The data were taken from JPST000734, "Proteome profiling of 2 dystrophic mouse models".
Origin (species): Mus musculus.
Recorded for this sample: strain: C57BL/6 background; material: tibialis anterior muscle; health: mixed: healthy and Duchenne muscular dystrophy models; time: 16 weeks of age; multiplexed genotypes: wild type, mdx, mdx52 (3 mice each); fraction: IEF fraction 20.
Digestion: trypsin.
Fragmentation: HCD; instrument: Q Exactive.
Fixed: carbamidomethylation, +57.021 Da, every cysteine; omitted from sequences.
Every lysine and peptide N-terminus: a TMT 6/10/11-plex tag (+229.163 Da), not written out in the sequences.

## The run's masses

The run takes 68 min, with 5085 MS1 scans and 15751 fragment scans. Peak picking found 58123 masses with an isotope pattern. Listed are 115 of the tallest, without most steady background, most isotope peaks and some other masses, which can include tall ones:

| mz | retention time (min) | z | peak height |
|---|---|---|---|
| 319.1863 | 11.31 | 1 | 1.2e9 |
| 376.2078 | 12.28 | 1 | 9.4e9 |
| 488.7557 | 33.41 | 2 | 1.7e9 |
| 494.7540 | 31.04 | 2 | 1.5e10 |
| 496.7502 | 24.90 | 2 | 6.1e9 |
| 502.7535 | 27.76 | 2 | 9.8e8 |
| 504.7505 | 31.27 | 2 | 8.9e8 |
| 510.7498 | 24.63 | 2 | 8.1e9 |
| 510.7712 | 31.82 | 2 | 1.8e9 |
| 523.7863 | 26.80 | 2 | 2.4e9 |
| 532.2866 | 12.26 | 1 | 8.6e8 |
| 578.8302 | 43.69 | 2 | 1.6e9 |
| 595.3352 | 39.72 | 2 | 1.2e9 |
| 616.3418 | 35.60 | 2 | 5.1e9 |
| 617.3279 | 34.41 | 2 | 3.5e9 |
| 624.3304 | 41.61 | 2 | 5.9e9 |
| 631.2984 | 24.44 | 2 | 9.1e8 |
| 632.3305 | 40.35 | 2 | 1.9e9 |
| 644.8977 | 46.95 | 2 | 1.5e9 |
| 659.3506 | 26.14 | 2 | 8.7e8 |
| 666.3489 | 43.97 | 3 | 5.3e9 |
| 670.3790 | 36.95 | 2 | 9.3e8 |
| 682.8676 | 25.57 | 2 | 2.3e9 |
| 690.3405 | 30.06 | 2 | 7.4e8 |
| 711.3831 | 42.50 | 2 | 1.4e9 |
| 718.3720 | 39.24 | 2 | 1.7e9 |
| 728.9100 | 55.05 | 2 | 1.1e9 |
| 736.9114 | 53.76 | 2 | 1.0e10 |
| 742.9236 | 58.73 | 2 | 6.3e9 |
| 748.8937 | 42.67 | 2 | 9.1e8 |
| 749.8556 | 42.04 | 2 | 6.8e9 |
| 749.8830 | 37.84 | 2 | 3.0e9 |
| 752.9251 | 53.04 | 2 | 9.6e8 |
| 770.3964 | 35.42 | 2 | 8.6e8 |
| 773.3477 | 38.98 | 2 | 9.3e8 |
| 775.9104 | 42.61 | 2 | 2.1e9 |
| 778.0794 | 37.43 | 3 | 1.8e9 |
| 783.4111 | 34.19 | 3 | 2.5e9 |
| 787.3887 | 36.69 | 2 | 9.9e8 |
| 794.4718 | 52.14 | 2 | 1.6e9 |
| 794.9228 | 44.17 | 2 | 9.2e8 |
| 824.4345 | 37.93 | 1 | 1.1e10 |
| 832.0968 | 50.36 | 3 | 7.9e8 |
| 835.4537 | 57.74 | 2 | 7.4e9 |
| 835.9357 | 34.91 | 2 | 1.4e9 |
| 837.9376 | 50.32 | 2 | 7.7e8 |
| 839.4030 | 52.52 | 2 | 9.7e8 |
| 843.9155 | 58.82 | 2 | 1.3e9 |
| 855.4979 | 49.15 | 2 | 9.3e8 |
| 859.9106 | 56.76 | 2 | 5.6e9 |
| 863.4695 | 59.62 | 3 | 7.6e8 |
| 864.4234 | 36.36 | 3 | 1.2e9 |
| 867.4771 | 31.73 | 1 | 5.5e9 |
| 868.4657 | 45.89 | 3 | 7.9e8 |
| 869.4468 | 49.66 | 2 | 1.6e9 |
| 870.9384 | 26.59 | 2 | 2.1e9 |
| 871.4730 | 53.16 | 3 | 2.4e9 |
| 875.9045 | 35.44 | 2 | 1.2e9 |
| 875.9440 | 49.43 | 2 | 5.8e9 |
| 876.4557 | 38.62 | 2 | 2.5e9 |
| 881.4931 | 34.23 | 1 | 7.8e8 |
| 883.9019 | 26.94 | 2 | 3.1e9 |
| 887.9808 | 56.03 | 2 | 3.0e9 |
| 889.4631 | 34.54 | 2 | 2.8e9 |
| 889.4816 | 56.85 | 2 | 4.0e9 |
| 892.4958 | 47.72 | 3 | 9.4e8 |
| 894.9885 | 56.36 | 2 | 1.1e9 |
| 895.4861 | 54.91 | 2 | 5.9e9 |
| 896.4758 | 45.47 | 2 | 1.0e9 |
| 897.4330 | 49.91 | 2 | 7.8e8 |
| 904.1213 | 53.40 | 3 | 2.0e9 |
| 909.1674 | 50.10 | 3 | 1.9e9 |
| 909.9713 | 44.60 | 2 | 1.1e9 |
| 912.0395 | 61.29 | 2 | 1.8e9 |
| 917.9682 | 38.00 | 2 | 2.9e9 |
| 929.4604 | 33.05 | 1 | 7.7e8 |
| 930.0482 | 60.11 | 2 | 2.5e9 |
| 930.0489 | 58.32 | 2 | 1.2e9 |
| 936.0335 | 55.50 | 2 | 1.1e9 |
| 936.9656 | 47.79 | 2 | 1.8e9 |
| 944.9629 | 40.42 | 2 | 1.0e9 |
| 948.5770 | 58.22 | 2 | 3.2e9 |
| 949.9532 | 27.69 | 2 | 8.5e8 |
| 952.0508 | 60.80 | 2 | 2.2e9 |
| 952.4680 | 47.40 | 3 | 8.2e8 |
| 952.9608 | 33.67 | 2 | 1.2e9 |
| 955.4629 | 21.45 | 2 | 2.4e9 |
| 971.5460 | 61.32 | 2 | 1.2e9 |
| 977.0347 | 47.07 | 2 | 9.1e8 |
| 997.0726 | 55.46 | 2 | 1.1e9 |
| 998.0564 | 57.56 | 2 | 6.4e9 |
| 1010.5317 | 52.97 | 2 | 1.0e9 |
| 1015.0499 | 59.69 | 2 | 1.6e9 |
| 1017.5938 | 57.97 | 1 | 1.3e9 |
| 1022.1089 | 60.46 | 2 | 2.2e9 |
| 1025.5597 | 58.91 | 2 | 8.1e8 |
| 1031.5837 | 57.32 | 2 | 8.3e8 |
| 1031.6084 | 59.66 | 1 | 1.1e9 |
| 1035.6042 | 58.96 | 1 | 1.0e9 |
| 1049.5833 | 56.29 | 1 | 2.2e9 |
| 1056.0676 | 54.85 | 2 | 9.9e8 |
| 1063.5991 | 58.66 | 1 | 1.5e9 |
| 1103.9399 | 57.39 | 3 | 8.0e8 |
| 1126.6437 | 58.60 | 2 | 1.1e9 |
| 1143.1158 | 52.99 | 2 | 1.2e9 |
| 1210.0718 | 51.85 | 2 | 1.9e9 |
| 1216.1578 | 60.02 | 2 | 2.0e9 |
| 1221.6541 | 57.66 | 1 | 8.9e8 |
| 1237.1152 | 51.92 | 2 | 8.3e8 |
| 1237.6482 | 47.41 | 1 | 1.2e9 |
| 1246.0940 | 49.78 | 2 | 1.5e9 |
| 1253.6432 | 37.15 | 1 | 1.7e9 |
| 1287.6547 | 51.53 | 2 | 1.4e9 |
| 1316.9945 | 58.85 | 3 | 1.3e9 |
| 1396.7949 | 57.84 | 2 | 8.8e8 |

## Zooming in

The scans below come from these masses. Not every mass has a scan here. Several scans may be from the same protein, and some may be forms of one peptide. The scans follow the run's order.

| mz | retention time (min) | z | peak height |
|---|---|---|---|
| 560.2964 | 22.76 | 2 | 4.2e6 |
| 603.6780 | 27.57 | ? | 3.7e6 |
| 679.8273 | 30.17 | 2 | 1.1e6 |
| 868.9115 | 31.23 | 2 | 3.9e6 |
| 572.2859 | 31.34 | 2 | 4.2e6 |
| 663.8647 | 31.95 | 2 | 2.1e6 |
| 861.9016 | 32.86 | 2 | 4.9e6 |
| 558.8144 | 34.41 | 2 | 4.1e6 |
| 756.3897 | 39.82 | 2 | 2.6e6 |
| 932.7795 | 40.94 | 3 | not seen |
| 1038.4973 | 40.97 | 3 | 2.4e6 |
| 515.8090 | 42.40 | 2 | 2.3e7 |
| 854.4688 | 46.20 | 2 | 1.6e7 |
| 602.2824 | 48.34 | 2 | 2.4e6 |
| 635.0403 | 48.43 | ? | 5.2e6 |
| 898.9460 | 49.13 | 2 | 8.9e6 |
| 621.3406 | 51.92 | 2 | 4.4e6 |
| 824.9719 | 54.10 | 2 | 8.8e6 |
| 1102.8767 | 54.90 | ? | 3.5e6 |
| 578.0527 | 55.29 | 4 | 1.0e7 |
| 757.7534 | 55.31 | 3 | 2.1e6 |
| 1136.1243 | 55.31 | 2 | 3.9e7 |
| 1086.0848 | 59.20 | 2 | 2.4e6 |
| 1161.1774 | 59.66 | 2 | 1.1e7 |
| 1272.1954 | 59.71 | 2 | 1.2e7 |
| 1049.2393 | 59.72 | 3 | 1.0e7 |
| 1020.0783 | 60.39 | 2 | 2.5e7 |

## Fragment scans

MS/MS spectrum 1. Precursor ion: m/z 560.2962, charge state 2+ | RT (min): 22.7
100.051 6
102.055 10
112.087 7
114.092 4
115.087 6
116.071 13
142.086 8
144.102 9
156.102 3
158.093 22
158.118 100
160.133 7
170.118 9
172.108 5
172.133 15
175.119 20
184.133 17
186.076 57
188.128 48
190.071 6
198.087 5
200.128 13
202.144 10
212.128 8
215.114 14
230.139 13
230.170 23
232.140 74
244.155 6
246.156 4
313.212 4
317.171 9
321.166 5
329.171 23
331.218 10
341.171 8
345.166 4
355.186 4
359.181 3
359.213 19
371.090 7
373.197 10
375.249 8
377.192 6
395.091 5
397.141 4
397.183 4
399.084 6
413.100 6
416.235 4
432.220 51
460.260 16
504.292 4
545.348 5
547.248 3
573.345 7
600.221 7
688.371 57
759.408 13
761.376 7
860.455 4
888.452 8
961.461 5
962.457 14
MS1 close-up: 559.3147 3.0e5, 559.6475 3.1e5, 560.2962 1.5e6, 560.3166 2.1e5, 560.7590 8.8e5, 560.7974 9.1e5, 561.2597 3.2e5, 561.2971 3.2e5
Peptide matches:
- ETIDAEGR | almost certain
Peaks accounted for: 102.055 [E immonium], 112.087 [R-NH3 immonium], 158.093 [y1-NH3], 175.119 [y1], 215.114 [y2-NH3], 230.170 [whole tag], 232.140 [y2], 331.218 [a1], 359.213 [b1], 432.220 [y4], 460.260 [b2], 545.348 [a3], 547.248 [y5], 573.345 [b3], 688.371 [b4], 759.408 [b5], 761.376 [y7], 860.455 [a6], 888.452 [b6]

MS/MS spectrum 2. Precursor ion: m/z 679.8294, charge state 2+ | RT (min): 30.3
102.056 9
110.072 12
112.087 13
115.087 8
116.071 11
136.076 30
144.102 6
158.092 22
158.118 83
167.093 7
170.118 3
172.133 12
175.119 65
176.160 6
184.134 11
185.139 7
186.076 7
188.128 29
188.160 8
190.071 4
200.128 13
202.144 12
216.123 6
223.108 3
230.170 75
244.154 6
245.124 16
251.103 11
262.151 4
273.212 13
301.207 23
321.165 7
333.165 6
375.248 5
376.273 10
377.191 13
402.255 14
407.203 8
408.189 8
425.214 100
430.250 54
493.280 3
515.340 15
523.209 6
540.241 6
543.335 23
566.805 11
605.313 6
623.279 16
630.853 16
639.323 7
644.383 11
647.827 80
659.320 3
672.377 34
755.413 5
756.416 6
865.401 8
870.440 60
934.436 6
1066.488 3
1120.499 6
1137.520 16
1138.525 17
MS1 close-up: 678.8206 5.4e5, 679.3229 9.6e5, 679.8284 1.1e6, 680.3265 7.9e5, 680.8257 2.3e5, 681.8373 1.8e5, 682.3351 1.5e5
Peptide matches:
- AEIEM[Oxidation]DYSR | almost certain
Peaks accounted for: 102.056 [E immonium], 112.087 [R-NH3 immonium], 136.076 [Y immonium], 158.092 [y1-NH3], 175.119 [y1], 230.170 [whole tag], 245.124 [y2-NH3], 262.151 [y2], 273.212 [a1], 301.207 [b1], 402.255 [a2], 407.203 [y3-H2O], 408.189 [y3-NH3], 425.214 [y3], 430.250 [b2], 515.340 [a3], 540.241 [y4], 543.335 [b3], 623.279 [y5-CH4SO], 644.383 [a4], 647.827 [precursor-CH4SO²⁺], 672.377 [b4], 755.413 [b5-CH4SO], 865.401 [y7-CH4SO], 870.440 [b6-CH4SO], 934.436 [b6]

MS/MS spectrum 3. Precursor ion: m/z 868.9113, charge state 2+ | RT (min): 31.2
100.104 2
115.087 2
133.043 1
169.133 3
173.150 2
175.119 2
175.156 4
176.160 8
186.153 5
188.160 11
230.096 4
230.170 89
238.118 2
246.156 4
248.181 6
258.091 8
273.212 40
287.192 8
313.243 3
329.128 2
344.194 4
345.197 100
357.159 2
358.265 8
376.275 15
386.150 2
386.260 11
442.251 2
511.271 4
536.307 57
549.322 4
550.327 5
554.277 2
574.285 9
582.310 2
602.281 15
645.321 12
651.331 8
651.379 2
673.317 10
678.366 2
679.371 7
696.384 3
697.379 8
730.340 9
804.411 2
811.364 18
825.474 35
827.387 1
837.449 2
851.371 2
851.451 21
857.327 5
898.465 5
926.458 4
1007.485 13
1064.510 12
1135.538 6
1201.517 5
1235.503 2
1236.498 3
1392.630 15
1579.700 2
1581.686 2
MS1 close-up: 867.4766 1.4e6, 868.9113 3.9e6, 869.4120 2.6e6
Peptide matches:
- DPCAGPVCDCK | almost certain
Peaks accounted for: 133.043 [C(cam) immonium], 230.096 [int PC-CO], 230.170 [whole tag], 258.091 [int PC], 329.128 [int PCA], 345.197 [b1], 357.159 [int PVC], 358.265 [y1-H2O], 376.275 [y1], 386.150 [int PCAG], 442.251 [b2], 536.307 [y2], 574.285 [a3], 602.281 [b3], 645.321 [a4], 651.331 [y3], 673.317 [b4], 730.340 [b5], 811.364 [y4], 827.387 [b6], 898.465 [a7], 926.458 [b7], 1007.485 [y6], 1064.510 [y7], 1135.538 [y8], 1201.517 [b9], 1392.630 [y10]

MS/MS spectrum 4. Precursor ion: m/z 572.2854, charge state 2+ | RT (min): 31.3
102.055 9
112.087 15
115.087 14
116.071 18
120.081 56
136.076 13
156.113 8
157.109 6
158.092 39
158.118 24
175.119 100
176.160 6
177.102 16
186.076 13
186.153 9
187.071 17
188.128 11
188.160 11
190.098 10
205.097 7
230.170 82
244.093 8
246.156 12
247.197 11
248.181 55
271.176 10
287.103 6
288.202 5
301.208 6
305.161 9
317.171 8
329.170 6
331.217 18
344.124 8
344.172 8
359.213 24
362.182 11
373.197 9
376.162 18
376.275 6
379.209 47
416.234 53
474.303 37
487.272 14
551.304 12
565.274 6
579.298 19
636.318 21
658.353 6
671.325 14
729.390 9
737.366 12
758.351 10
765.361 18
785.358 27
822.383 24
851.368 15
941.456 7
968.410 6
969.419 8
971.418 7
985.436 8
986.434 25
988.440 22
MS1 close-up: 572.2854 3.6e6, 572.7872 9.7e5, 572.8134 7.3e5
Peptide matches:
- Q[Deamidated]GYGEGFR | almost certain
Peaks accounted for: 102.055 [E immonium], 112.087 [R-NH3 immonium], 120.081 [F immonium], 136.076 [Y immonium], 157.109 [y1-H2O], 158.092 [y1-NH3], 175.119 [y1], 177.102 [int GF-CO], 187.071 [int GE], 205.097 [int GF], 230.170 [whole tag], 244.093 [int GEG], 305.161 [y2-NH3], 331.217 [a1], 359.213 [b1], 362.182 [y3-NH3], 379.209 [y3], 416.234 [b2], 551.304 [a3], 565.274 [y5], 579.298 [b3], 636.318 [b4], 737.366 [a5], 765.361 [b5], 785.358 [y7], 822.383 [b6]

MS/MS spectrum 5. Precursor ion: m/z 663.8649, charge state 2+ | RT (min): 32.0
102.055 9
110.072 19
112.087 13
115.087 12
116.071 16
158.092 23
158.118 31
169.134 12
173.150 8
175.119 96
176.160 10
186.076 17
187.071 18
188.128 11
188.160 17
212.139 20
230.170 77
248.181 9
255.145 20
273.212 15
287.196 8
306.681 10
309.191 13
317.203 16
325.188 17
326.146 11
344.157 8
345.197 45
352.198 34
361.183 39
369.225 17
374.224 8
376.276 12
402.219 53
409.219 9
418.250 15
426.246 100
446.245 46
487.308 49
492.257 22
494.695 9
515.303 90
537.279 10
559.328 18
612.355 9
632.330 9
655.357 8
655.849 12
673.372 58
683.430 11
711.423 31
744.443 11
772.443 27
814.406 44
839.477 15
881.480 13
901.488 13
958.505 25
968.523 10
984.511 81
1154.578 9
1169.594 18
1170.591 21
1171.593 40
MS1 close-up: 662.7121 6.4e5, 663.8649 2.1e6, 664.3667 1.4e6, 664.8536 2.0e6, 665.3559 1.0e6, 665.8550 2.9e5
Peptide matches:
- SEINVEGPPR | almost certain
Peaks accounted for: 102.055 [E immonium], 112.087 [R-NH3 immonium], 158.092 [y1-NH3], 175.119 [y1], 230.170 [whole tag], 255.145 [y2-NH3], 317.203 [b1], 352.198 [y3-NH3], 369.225 [y3], 409.219 [y4-NH3], 418.250 [a2], 426.246 [y4], 446.245 [b2], 537.279 [y5-H2O], 559.328 [b3], 655.357 [precursor-NH3²⁺], 673.372 [b4], 744.443 [a5], 772.443 [b5], 881.480 [y8], 901.488 [b6], 958.505 [b7]

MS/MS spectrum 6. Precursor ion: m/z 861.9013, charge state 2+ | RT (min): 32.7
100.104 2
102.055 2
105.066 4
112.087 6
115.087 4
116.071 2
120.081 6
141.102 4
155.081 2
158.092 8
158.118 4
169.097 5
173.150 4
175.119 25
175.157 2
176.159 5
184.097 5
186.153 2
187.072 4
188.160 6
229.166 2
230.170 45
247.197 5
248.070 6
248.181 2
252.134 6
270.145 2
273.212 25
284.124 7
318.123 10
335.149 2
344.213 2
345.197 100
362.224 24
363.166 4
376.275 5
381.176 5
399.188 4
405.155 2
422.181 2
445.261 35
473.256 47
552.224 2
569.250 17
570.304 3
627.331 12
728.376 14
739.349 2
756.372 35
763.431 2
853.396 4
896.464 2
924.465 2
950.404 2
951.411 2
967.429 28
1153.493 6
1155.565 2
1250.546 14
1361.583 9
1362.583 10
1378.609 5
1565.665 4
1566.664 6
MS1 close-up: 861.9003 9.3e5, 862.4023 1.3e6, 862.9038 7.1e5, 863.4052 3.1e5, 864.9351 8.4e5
Peptide matches:
- DQPGEPATEFSCR | almost certain
Peaks accounted for: 102.055 [E immonium], 112.087 [R-NH3 immonium], 120.081 [F immonium], 141.102 [int PA-CO], 155.081 [int PG], 158.092 [y1-NH3], 169.097 [int PA], 175.119 [y1], 187.072 [int GE], 230.170 [whole tag], 248.070 [int SC], 252.134 [int PAT-H2O], 270.145 [int PAT], 284.124 [int PGE], 318.123 [y2-NH3], 335.149 [y2], 345.197 [b1], 381.176 [int PGEP], 399.188 [int EPAT], 405.155 [y3-NH3], 422.181 [y3], 445.261 [a2], 473.256 [b2], 552.224 [y4-NH3], 569.250 [y4], 570.304 [b3], 627.331 [b4], 728.376 [a5], 739.349 [b5-NH3], 756.372 [b5], 853.396 [precursor-NH3²⁺], 896.464 [a7], 924.465 [b7], 950.404 [y8-NH3], 951.411 [y8-NH3 13C], 967.429 [y8], 1153.493 [y10], 1250.546 [y11], 1361.583 [y12-NH3], 1362.583 [y12-NH3 13C], 1378.609 [y12]

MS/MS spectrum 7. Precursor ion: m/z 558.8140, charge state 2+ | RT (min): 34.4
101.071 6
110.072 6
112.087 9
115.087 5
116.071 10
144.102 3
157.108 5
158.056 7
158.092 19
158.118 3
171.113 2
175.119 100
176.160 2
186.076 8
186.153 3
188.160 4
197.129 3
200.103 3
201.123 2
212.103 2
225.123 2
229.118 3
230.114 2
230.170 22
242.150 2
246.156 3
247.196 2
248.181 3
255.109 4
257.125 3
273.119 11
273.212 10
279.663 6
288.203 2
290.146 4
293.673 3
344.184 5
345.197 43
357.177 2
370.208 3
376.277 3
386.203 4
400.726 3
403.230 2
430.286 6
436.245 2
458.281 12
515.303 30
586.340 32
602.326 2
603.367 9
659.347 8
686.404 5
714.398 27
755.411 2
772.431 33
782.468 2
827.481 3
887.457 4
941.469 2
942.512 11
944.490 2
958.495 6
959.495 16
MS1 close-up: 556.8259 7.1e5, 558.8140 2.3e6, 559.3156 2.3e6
Peptide matches:
- DLGAQLDR | almost certain
Peaks accounted for: 101.071 [Q immonium], 112.087 [R-NH3 immonium], 157.108 [y1-H2O], 158.092 [y1-NH3], 171.113 [int LG], 175.119 [y1], 200.103 [int AQ], 201.123 [int LD-CO], 229.118 [int LD], 230.170 [whole tag], 242.150 [int QL], 257.125 [int GAQ], 273.119 [y2-NH3], 290.146 [y2], 345.197 [b1], 357.177 [int QLD], 370.208 [int LGAQ], 386.203 [y3-NH3], 403.230 [y3], 430.286 [a2], 458.281 [b2], 515.303 [b3], 586.340 [b4], 602.326 [y5], 659.347 [y6], 686.404 [a5], 714.398 [b5], 755.411 [y7-NH3], 772.431 [y7], 827.481 [b6], 942.512 [b7]

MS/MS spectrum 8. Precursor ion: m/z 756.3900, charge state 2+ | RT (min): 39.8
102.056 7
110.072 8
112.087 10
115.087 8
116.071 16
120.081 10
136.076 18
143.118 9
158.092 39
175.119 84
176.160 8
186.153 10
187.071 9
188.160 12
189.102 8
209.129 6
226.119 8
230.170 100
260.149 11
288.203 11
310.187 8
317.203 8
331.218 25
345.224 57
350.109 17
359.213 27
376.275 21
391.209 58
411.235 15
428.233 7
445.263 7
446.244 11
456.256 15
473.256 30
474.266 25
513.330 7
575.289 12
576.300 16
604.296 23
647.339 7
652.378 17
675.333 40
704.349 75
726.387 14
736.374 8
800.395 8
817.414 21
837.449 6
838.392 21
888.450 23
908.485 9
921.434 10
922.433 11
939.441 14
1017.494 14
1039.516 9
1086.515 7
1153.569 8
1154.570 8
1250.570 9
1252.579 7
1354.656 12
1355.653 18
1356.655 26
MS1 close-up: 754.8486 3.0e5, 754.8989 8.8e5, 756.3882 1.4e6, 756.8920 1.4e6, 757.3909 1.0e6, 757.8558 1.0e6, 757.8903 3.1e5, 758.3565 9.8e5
Peptide matches:
- ENMAYTVEGIR | almost certain
Peaks accounted for: 102.056 [E immonium], 112.087 [R-NH3 immonium], 136.076 [Y immonium], 158.092 [y1-NH3], 175.119 [y1], 187.071 [int EG], 230.170 [whole tag], 288.203 [y2], 331.218 [a1], 345.224 [y3], 359.213 [b1], 445.263 [a2], 456.256 [y4-H2O], 473.256 [b2], 474.266 [y4], 576.300 [a3], 604.296 [b3], 647.339 [a4], 675.333 [b4], 837.449 [y7], 838.392 [b5], 908.485 [y8], 921.434 [b6-H2O], 922.433 [b6-H2O 13C], 939.441 [b6], 1039.516 [y9], 1153.569 [y10], 1154.570 [y10 13C]

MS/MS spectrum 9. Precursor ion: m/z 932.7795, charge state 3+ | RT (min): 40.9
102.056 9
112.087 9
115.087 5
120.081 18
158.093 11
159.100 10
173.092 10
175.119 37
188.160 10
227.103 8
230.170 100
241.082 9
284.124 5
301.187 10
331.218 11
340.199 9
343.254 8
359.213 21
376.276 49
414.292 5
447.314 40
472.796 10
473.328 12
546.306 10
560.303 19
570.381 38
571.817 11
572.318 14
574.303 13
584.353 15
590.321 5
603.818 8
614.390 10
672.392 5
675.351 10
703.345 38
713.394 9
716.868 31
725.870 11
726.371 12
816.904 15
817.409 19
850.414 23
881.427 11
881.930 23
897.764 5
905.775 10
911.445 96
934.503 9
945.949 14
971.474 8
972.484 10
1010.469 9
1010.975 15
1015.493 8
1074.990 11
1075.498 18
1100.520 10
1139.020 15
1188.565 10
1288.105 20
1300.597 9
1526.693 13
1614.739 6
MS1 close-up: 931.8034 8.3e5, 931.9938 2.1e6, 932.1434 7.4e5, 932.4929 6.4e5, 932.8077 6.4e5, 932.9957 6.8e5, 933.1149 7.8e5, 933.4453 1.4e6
Peptide matches:
- ESQEFLRSPEAEEEEEQVM[Oxidation]VR | almost certain
Peaks accounted for: 102.056 [E immonium], 112.087 [R-NH3 immonium], 120.081 [F immonium], 158.093 [y1-NH3], 175.119 [y1], 230.170 [whole tag], 331.218 [a1], 359.213 [b1], 546.306 [a3], 560.303 [b7²⁺], 574.303 [b3], 584.353 [y5-CH4SO], 603.818 [b8²⁺], 675.351 [a4], 703.345 [b4], 713.394 [y6-CH4SO], 716.868 [b10²⁺], 816.904 [b12²⁺], 817.409 [b12²⁺ 13C], 850.414 [b5], 881.427 [b13²⁺], 911.445 [precursor-CH4SO³⁺], 945.949 [b14²⁺], 971.474 [y8-CH4SO], 972.484 [y8-CH4SO 13C], 1010.469 [b15²⁺], 1010.975 [b15²⁺ 13C], 1074.990 [b16²⁺], 1075.498 [b16²⁺ 13C], 1100.520 [y9-CH4SO], 1139.020 [b17²⁺], 1188.565 [b18²⁺], 1300.597 [y11-CH4SO], 1526.693 [y13-CH4SO]

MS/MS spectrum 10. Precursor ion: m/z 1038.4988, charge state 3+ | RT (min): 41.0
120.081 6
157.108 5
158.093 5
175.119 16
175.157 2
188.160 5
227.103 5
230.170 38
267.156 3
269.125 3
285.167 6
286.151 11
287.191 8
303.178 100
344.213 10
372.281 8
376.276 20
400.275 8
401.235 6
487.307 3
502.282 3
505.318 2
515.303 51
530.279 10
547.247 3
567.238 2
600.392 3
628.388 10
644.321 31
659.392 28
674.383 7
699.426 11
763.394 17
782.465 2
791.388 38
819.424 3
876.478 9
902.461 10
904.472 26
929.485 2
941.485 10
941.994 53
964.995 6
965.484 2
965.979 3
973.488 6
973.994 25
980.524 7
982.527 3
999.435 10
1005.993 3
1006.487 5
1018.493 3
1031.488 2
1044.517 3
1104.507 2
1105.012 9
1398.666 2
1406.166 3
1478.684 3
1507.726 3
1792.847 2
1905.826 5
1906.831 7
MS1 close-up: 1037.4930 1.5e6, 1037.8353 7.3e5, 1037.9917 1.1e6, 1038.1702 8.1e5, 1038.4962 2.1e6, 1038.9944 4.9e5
Peptide matches:
- NGENFIPPENETQGSLRPPEEEDQR selected as M+2 | more likely than not
- NGENFIPPEN[Deamidated]ETQGSLRPPEEEDQR selected as M+1 | less likely
- NGENFIPPENETQ[Deamidated]GSLRPPEEEDQR selected as M+1 | less likely
Peaks accounted for, assuming the first: 120.081 [F immonium], 157.108 [y1-H2O], 158.093 [y1-NH3], 175.119 [y1], 230.170 [whole tag], 285.167 [y2-H2O], 286.151 [y2-NH3], 303.178 [y2], 344.213 [b1], 401.235 [b2], 502.282 [a3], 530.279 [b3], 547.247 [y4], 567.238 [int PPENE], 644.321 [b4], 763.394 [a5], 791.388 [b5], 876.478 [a6], 904.472 [b6], 999.435 [y8], 1104.507 [y19²⁺], 1105.012 [y19²⁺ 13C]

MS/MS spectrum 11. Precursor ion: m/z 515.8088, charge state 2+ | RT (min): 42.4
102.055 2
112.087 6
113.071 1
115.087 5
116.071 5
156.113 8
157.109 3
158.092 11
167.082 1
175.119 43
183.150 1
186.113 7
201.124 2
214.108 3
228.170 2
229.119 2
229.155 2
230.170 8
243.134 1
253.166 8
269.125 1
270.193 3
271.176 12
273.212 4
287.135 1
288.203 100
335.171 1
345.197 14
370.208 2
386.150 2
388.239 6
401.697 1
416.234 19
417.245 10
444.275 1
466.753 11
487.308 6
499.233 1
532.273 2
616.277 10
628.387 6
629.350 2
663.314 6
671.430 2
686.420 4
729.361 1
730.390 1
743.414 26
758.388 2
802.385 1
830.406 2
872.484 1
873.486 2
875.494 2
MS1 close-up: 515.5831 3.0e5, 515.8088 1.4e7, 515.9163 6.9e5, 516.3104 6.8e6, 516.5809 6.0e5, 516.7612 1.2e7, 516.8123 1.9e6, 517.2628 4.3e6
Peptide matches:
- DAVLDLR | highly likely
Peaks accounted for: 112.087 [R-NH3 immonium], 157.109 [y1-H2O], 158.092 [y1-NH3], 175.119 [y1], 201.124 [int LD-CO], 229.119 [int LD], 230.170 [whole tag], 270.193 [y2-H2O], 271.176 [y2-NH3], 288.203 [y2], 345.197 [b1], 388.239 [a2], 416.234 [b2], 487.308 [a3], 628.387 [b4], 686.420 [y6], 743.414 [b5]

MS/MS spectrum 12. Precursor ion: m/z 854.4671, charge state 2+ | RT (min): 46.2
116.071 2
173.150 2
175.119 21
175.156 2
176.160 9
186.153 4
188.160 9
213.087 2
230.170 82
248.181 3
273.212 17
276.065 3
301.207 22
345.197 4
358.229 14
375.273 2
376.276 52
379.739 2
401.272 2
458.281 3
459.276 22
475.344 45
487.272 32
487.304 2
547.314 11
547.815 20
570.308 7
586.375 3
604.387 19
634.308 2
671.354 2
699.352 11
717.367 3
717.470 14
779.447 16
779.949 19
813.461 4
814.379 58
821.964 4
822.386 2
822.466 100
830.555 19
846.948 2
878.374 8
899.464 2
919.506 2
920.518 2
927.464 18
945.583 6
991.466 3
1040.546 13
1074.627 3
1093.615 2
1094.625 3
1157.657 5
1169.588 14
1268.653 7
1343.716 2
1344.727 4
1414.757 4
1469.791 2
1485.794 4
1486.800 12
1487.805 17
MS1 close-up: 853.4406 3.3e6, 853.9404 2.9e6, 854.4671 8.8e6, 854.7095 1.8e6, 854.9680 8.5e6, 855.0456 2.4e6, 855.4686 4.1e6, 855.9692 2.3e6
Peptide matches:
- AGEM[Oxidation]EDILEVK | almost certain
Peaks accounted for: 230.170 [whole tag], 273.212 [a1], 301.207 [b1], 358.229 [b2], 376.276 [y1], 459.276 [a3], 475.344 [y2], 487.272 [b3], 570.308 [b4-CH4SO], 586.375 [y3-H2O], 604.387 [y3], 634.308 [b4], 699.352 [b5-CH4SO], 717.470 [y4], 814.379 [b6-CH4SO], 822.466 [precursor-CH4SO²⁺], 830.555 [y5], 878.374 [b6], 927.464 [b7-CH4SO], 945.583 [y6], 991.466 [b7], 1040.546 [b8-CH4SO], 1074.627 [y7], 1157.657 [y8-CH4SO], 1169.588 [b9-CH4SO], 1268.653 [b10-CH4SO]

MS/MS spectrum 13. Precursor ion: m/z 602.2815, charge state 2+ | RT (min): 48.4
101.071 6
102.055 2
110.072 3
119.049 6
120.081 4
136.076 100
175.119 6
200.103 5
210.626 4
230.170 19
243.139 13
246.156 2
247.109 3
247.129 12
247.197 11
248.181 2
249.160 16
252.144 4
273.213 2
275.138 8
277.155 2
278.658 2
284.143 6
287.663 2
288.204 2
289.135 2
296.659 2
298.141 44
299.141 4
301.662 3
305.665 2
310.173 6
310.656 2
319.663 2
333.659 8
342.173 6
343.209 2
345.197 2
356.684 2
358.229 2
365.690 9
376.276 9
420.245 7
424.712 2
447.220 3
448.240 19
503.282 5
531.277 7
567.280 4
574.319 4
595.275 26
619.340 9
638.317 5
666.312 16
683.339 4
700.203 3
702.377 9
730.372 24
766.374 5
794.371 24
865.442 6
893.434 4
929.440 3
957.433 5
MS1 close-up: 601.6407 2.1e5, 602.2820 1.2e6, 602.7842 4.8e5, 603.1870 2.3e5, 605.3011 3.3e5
Peptide matches:
- W[Dioxidation]M[Oxidation]AQYID | highly likely
Peaks accounted for: 101.071 [Q immonium], 136.076 [Y immonium], 200.103 [int AQ], 230.170 [whole tag], 247.129 [y2], 249.160 [int YI-CO], 277.155 [int YI], 420.245 [a1], 448.240 [b1], 531.277 [b2-CH4SO], 567.280 [a2], 595.275 [b2], 638.317 [a3], 666.312 [b3], 730.372 [b4-CH4SO], 766.374 [a4], 794.371 [b4], 893.434 [b5-CH4SO], 929.440 [a5], 957.433 [b5]

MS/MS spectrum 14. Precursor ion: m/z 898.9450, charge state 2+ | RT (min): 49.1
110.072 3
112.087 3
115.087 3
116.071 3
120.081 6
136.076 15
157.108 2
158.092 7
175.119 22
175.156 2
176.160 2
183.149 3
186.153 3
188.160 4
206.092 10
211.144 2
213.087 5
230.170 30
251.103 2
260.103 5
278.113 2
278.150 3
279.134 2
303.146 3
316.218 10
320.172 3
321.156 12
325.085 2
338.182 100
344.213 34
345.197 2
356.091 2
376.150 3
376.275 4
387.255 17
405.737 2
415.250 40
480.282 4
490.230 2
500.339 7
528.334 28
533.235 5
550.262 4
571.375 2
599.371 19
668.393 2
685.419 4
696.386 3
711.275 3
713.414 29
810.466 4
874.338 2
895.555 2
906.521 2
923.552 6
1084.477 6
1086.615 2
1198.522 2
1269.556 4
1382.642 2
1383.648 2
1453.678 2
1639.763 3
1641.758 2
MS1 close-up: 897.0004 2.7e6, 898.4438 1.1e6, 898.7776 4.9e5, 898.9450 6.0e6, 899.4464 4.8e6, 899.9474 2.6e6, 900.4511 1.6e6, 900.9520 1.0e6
Peptide matches: no peptide assigned

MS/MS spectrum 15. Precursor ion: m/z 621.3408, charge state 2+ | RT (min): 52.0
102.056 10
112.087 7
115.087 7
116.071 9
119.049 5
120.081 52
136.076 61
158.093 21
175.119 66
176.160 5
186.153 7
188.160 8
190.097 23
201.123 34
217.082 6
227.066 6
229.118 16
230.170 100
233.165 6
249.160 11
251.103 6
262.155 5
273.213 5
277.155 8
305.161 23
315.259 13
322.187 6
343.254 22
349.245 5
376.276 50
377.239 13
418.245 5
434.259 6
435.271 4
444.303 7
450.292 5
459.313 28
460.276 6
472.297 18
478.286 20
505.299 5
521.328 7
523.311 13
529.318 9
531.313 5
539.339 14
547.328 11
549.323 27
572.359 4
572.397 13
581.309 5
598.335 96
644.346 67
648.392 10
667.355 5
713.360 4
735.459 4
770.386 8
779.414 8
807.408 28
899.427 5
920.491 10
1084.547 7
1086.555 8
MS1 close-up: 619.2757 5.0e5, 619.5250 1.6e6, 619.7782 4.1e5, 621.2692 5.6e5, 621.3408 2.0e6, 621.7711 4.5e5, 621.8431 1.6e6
Peptide matches:
- LEGN[Deamidated]YLFR | almost certain
Peaks accounted for: 102.056 [E immonium], 112.087 [R-NH3 immonium], 120.081 [F immonium], 136.076 [Y immonium], 158.093 [y1-NH3], 175.119 [y1], 230.170 [whole tag], 249.160 [int YL-CO], 277.155 [int YL], 305.161 [y2-NH3], 315.259 [a1], 322.187 [y2], 343.254 [b1], 418.245 [y3-NH3], 435.271 [y3], 444.303 [a2], 472.297 [b2], 529.318 [b3], 581.309 [y4-NH3], 598.335 [y4], 644.346 [b4], 713.360 [y5], 770.386 [y6], 779.414 [a5], 807.408 [b5], 899.427 [y7], 920.491 [b6]

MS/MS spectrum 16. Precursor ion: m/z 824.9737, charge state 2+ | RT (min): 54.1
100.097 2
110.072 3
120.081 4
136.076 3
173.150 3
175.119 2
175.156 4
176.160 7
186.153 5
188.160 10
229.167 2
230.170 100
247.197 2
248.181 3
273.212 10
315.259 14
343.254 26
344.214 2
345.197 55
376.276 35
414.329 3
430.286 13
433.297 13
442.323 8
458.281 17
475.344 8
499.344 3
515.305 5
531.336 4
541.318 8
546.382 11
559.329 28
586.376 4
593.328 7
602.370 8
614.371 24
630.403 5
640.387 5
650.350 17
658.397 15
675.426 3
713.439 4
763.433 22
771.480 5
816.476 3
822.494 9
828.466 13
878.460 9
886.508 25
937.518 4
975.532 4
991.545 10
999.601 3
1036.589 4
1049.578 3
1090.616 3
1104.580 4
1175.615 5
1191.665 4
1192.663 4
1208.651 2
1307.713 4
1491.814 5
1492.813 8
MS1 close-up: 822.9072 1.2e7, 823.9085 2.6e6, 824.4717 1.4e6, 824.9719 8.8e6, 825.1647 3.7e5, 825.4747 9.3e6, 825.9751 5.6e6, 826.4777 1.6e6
Peptide matches:
- DITVLDLGCGK | almost certain
Peaks accounted for: 230.170 [whole tag], 345.197 [b1], 376.276 [y1], 430.286 [a2], 433.297 [y2], 458.281 [b2], 531.336 [a3], 541.318 [b3-H2O], 559.329 [b3], 593.328 [y3], 630.403 [a4], 640.387 [b4-H2O], 650.350 [y4], 658.397 [b4], 763.433 [y5], 771.480 [b5], 878.460 [y6], 886.508 [b6], 991.545 [y7], 999.601 [b7], 1090.616 [y8], 1191.665 [y9], 1192.663 [y9 13C]

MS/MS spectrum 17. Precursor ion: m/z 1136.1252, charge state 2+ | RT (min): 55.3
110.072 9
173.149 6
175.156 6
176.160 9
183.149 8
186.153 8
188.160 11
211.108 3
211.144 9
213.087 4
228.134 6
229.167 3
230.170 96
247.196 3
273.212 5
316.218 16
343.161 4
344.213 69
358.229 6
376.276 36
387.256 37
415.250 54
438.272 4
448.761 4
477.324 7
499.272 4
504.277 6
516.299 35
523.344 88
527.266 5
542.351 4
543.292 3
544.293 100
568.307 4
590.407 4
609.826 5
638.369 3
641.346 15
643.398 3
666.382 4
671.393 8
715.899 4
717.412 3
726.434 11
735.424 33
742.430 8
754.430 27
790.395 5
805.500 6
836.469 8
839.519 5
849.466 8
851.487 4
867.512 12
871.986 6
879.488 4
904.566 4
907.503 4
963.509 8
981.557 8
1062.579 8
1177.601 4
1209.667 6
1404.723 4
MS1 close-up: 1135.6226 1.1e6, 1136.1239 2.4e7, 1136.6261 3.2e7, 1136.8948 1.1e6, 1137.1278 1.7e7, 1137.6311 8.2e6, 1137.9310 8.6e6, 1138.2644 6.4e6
Peptide matches:
- NAEPLINLDVNNPDFK | almost certain
Peaks accounted for: 183.149 [int PL-CO], 211.144 [int PL], 213.087 [int PD], 228.134 [int IN], 230.170 [whole tag], 316.218 [a1], 343.161 [int NLD], 344.213 [b1], 376.276 [y1], 387.256 [a2], 415.250 [b2], 438.272 [int PLIN], 516.299 [a3], 523.344 [y2], 527.266 [b3-NH3], 544.293 [b3], 638.369 [y3], 641.346 [b4], 666.382 [int PLINLD], 717.412 [y4-H2O], 726.434 [a5], 735.424 [y4], 754.430 [b5], 839.519 [a6], 849.466 [y5], 867.512 [b6], 963.509 [y6], 981.557 [b7], 1062.579 [y7], 1177.601 [y8], 1209.667 [b9], 1404.723 [y10]

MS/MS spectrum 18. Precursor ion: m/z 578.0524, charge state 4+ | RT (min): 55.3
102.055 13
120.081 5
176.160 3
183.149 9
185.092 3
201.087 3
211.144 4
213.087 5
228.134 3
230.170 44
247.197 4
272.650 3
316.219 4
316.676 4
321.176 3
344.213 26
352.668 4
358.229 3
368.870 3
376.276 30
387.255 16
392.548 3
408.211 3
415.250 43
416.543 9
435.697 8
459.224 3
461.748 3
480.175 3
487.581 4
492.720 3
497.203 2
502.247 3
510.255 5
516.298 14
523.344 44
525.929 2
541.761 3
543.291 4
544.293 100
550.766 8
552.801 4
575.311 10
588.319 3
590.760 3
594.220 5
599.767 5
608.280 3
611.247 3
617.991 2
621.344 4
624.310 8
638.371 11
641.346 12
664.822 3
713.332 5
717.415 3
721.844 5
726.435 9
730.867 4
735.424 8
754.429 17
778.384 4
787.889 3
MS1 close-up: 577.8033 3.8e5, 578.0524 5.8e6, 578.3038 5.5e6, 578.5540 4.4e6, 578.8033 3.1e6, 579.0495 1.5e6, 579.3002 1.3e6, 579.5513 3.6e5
Relative to scan 17, this peptide measures about 37.94 Da heavier. Recurring here: scan 17's b2, b3, b4, b5, y1, y2, y3 and y4.
Peptide matches:
- NAEPLINLDVNNPDFK + a calcium ion in place of two protons (+37.947 Da) (site open) | highly likely
Peaks accounted for: 102.055 [E immonium], 120.081 [F immonium], 183.149 [int PL-CO], 185.092 [int PD-CO], 201.087 [int AE], 211.144 [int PL], 213.087 [int PD], 228.134 [int IN], 230.170 [whole tag], 316.219 [a1], 344.213 [b1], 376.276 [y1], 387.255 [a2], 415.250 [b2], 480.175 [int NLD[Cation:Ca]V], 516.298 [a3], 523.344 [y2], 544.293 [b3], 599.767 [y8-NH3²⁺], 608.280 [y8²⁺], 621.344 [y3-NH3], 638.371 [y3], 641.346 [b4], 664.822 [y9²⁺], 713.332 [y10-NH3²⁺], 717.415 [y4-H2O], 721.844 [y10²⁺], 726.435 [a5], 735.424 [y4], 754.429 [b5], 778.384 [y11²⁺]

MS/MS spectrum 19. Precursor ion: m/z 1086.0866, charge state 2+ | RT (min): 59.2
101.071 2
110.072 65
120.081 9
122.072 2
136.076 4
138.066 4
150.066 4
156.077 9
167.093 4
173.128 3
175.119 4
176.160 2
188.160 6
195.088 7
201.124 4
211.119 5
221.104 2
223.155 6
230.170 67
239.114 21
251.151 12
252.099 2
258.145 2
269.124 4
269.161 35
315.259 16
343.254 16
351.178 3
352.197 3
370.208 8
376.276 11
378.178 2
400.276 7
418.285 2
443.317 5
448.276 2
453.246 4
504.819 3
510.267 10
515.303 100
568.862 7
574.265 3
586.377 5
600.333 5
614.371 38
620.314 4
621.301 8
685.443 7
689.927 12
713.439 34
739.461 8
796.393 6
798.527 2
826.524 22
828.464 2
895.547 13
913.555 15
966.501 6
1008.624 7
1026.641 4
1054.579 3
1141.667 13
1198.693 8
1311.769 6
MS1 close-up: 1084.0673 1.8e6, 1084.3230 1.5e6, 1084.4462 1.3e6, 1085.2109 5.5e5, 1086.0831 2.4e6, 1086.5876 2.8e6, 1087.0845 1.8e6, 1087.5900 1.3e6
Peptide matches:
- IGDVVLSIDGISAQGM[Oxidation]THL | almost certain
Peaks accounted for: 101.071 [Q immonium], 110.072 [H immonium], 173.128 [int LS-CO], 201.124 [int LS], 211.119 [int TH-CO], 221.104 [int TH-H2O], 230.170 [whole tag], 239.114 [int TH], 251.151 [y2-H2O], 258.145 [int GIS], 269.161 [y2], 315.259 [a1], 343.254 [b1], 352.197 [y3-H2O], 370.208 [y3], 400.276 [b2], 453.246 [y4-CH4SO], 510.267 [y5-CH4SO], 515.303 [b3], 574.265 [y5], 586.377 [a4], 614.371 [b4], 621.301 [y12-NH3²⁺], 685.443 [a5], 713.439 [b5], 796.393 [y8-CH4SO], 798.527 [a6], 826.524 [b6], 895.547 [b7-H2O], 913.555 [b7], 966.501 [y10-CH4SO], 1008.624 [b8-H2O], 1026.641 [b8], 1141.667 [b9], 1198.693 [b10], 1311.769 [b11]

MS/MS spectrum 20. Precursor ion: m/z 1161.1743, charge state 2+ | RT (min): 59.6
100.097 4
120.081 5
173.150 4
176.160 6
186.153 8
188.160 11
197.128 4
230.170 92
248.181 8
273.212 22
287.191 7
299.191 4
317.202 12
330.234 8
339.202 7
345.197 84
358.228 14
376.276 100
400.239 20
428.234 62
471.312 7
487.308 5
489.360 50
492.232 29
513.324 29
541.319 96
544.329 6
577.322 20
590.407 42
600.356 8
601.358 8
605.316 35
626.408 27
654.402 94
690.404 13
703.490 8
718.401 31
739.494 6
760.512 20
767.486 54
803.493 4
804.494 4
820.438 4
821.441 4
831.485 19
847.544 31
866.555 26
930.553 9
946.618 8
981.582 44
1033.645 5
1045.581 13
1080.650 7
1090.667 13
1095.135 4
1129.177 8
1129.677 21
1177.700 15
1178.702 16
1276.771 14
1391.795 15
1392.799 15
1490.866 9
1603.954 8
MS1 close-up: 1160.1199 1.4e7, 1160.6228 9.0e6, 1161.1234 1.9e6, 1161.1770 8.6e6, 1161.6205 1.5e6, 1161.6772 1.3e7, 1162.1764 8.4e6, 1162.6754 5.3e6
Peptide matches:
- DM[Oxidation]LILVDVSGSVSGLTLK | almost certain
Peaks accounted for: 230.170 [whole tag], 317.202 [a1], 345.197 [b1], 376.276 [y1], 428.234 [b2-CH4SO], 489.360 [y2], 492.232 [b2], 541.319 [b3-CH4SO], 577.322 [a3], 590.407 [y3], 605.316 [b3], 654.402 [b4-CH4SO], 690.404 [a4], 703.490 [y4], 718.401 [b4], 760.512 [y5], 767.486 [b5-CH4SO], 803.493 [a5], 831.485 [b5], 847.544 [y6], 866.555 [b6-CH4SO], 930.553 [b6], 946.618 [y7], 981.582 [b7-CH4SO], 1033.645 [y8], 1045.581 [b7], 1080.650 [b8-CH4SO], 1090.667 [y9], 1129.177 [precursor-CH4SO²⁺], 1129.677 [precursor-CH4SO²⁺ 13C], 1177.700 [y10], 1178.702 [y10 13C], 1276.771 [y11], 1391.795 [y12], 1392.799 [y12 13C], 1490.866 [y13], 1603.954 [y14]

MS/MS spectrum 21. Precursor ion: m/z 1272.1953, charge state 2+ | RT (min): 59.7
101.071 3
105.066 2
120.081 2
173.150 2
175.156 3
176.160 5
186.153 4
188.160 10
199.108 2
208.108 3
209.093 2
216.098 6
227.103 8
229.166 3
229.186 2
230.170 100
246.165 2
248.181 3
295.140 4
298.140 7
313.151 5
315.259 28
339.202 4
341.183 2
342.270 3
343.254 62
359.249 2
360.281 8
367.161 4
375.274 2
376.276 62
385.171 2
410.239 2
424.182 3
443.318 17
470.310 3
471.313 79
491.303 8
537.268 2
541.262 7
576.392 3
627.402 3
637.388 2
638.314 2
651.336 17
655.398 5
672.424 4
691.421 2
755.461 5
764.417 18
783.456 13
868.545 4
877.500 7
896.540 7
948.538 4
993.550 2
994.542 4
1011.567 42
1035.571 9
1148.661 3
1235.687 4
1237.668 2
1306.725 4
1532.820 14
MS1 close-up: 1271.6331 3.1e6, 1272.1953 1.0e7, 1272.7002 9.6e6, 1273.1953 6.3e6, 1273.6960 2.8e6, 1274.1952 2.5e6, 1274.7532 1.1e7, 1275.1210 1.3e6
Peptide matches:
- LQPSQLDPEASISAILCDK | almost certain
Peaks accounted for: 101.071 [Q immonium], 199.108 [int PE-CO], 209.093 [int PE-H2O], 216.098 [int SQ], 227.103 [int PE], 230.170 [whole tag], 295.140 [int QPS-H2O], 298.140 [int PEA], 313.151 [int QPS], 315.259 [a1], 343.254 [b1], 359.249 [y1-NH3], 376.276 [y1], 385.171 [int PEAS], 443.318 [a2], 471.313 [b2], 491.303 [y2], 541.262 [int PSQLD], 627.402 [a4], 637.388 [b4-H2O], 638.314 [int PSQLDP], 651.336 [y3], 655.398 [b4], 755.461 [a5], 764.417 [y4], 783.456 [b5], 868.545 [a6], 877.500 [y5], 896.540 [b6], 948.538 [y6], 993.550 [b7-H2O], 994.542 [b7-NH3], 1011.567 [b7], 1035.571 [y7], 1148.661 [y8], 1235.687 [y9], 1237.668 [b9], 1306.725 [y10], 1532.820 [y12]

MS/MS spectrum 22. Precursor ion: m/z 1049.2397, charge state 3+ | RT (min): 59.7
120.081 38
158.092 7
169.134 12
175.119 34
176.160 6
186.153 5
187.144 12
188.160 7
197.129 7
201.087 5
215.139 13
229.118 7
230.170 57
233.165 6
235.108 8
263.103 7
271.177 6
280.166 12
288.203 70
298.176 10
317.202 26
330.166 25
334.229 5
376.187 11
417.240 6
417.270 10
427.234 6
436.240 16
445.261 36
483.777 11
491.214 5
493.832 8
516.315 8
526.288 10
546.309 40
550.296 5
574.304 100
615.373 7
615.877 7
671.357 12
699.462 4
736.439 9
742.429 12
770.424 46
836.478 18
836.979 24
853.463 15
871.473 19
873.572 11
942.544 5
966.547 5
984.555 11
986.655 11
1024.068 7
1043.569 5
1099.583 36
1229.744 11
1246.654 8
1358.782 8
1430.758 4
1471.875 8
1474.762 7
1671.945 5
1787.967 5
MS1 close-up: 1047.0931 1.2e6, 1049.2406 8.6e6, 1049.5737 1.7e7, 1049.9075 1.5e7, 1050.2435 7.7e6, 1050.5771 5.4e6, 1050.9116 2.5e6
Peptide matches:
- SQEPVTLDFLDAELENEIKVEIR | almost certain
Peaks accounted for: 120.081 [F immonium], 158.092 [y1-NH3], 169.134 [int PV-CO], 175.119 [y1], 187.144 [int TL-CO], 197.129 [int PV], 201.087 [int AE], 215.139 [int TL], 229.118 [int LD], 230.170 [whole tag], 235.108 [int DF-CO], 263.103 [int DF], 271.177 [y2-NH3], 280.166 [int PVT-H2O], 288.203 [y2], 298.176 [int PVT], 317.202 [b1], 330.166 [int TLD], 376.187 [int LDF], 417.270 [a2], 445.261 [b2], 491.214 [int DFLD], 493.832 [y6²⁺], 516.315 [y4], 526.288 [int PVTLD], 546.309 [a3], 574.304 [b3], 615.373 [y8²⁺], 615.877 [y8²⁺ 13C], 671.357 [b4], 699.462 [int EIKV], 736.439 [y10²⁺], 742.429 [a5], 770.424 [b5], 836.478 [y12²⁺], 836.979 [y12²⁺ 13C], 853.463 [b6-H2O], 871.473 [b6], 873.572 [y5], 966.547 [b7-H2O], 984.555 [b7], 986.655 [y6], 1024.068 [y15²⁺], 1043.569 [precursor-NH3³⁺], 1099.583 [b8], 1229.744 [y8], 1246.654 [b9], 1358.782 [y9], 1471.875 [y10], 1474.762 [b11], 1671.945 [y12]

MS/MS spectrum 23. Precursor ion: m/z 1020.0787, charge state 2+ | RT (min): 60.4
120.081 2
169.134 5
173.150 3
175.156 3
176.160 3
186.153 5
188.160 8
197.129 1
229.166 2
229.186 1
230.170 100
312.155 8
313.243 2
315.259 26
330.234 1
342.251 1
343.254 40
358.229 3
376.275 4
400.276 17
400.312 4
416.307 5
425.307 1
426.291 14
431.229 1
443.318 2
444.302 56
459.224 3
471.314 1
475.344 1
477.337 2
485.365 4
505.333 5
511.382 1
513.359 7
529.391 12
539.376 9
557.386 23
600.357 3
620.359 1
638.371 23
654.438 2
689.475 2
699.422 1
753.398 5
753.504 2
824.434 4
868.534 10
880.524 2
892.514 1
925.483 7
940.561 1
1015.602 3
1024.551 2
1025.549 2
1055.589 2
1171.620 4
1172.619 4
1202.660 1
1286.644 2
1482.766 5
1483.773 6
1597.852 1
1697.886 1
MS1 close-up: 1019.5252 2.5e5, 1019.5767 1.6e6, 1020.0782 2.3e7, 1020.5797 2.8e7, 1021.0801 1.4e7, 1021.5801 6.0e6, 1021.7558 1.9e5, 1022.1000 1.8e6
Peptide matches:
- ITLPVDFVTADKFD | almost certain
Peaks accounted for: 120.081 [F immonium], 169.134 [int PV-CO], 197.129 [int PV], 230.170 [whole tag], 312.155 [int PVD], 315.259 [a1], 343.254 [b1], 416.307 [a2], 426.291 [b2-H2O], 444.302 [b2], 459.224 [int PVDF], 477.337 [int KF-CO], 505.333 [int KF], 529.391 [a3], 539.376 [b3-H2O], 557.386 [b3], 620.359 [y3-H2O], 638.371 [y3], 654.438 [b4], 753.398 [y4], 753.504 [b5], 824.434 [y5], 868.534 [b6], 925.483 [y6], 1015.602 [b7], 1024.551 [y7], 1171.620 [y8], 1172.619 [y8 13C], 1286.644 [y9], 1482.766 [y11], 1483.773 [y11 13C]

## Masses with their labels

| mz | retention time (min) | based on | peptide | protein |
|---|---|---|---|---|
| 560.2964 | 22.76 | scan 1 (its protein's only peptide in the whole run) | ETIDAEGR | H6pd (rests on one peptide) |
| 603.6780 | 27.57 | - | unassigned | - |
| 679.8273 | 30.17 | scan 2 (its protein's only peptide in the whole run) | AEIEM[Oxidation]DYSR | Srgap2 (rests on one peptide) |
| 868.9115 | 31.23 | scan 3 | DPCAGPVCDCK | Cacna2d1 |
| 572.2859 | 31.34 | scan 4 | Q[Deamidated]GYGEGFR | Sar1b (or a close relative) |
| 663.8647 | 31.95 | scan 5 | SEINVEGPPR | Bsg |
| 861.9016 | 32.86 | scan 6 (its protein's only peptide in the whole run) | DQPGEPATEFSCR | Cspg4 (rests on one peptide) |
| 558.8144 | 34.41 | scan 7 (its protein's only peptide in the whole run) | DLGAQLDR | Acap2 (rests on one peptide) |
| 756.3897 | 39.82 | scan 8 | ENMAYTVEGIR | Uqcrc2 |
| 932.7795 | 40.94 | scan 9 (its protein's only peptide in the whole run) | ESQEFLRSPEAEEEEEQVM[Oxidation]VR | Nes (rests on one peptide) |
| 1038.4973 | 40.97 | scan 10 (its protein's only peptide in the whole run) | NGENFIPPENETQGSLRPPEEEDQR selected as M+2 (uncertain) | Nes (rests on one peptide) |
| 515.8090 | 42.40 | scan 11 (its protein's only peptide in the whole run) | DAVLDLR | Tapbp (rests on one peptide) |
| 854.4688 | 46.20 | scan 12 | AGEM[Oxidation]EDILEVK | Tacc2 |
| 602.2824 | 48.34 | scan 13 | W[Dioxidation]M[Oxidation]AQYID | Sar1b |
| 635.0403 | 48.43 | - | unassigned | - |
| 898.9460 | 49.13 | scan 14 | unassigned | - |
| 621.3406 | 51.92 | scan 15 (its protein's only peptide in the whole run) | LEGN[Deamidated]YLFR | Lrrc20 (rests on one peptide) |
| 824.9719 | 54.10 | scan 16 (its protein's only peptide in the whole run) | DITVLDLGCGK | Rnmt (rests on one peptide) |
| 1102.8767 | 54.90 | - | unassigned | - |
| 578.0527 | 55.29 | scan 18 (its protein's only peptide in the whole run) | NAEPLINLDVNNPDFK + a calcium ion in place of two protons (+37.947 Da) (site open) | RTRAF (rests on one peptide) |
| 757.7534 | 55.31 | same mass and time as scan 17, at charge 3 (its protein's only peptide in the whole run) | NAEPLINLDVNNPDFK | RTRAF (rests on one peptide) |
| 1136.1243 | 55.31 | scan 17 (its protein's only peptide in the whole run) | NAEPLINLDVNNPDFK | RTRAF (rests on one peptide) |
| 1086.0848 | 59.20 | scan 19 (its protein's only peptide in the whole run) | IGDVVLSIDGISAQGM[Oxidation]THL | Pdlim5 (rests on one peptide) |
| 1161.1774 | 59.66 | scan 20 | DM[Oxidation]LILVDVSGSVSGLTLK | Cacna2d1 |
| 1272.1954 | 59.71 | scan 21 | LQPSQLDPEASISAILCDK | Tacc2 |
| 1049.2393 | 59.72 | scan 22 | SQEPVTLDFLDAELENEIKVEIR | Cacna2d1 |
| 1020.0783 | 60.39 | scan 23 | ITLPVDFVTADKFD | Pgk1 |

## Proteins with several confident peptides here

- Scans 3, 20 and 22: 3 peptides of Voltage-dependent calcium channel subunit alpha-2/delta-1 (Cacna2d1, O08532). These scans cover residues 253-270, 553-575 and 832-842 of its 1103 residues.
- Scans 4 and 13: 2 peptides of Small COPII coat GTPase SAR1B (Sar1b, Q9CQC9). These scans cover residues 184-198 of its 198 residues. 1 of the peptides could also come from a close relative.
- Scans 9 and 10: 2 peptides of Nestin (Nes, Q6P5H2). These scans cover residues 924-948 and 956-976 of its 1864 residues.
- Scans 12 and 21: 2 peptides of Transforming, acidic coiled-coil containing protein 2 (Tacc2, E9Q8T1). These scans cover residues 697-707 and 790-808 of its 2879 residues.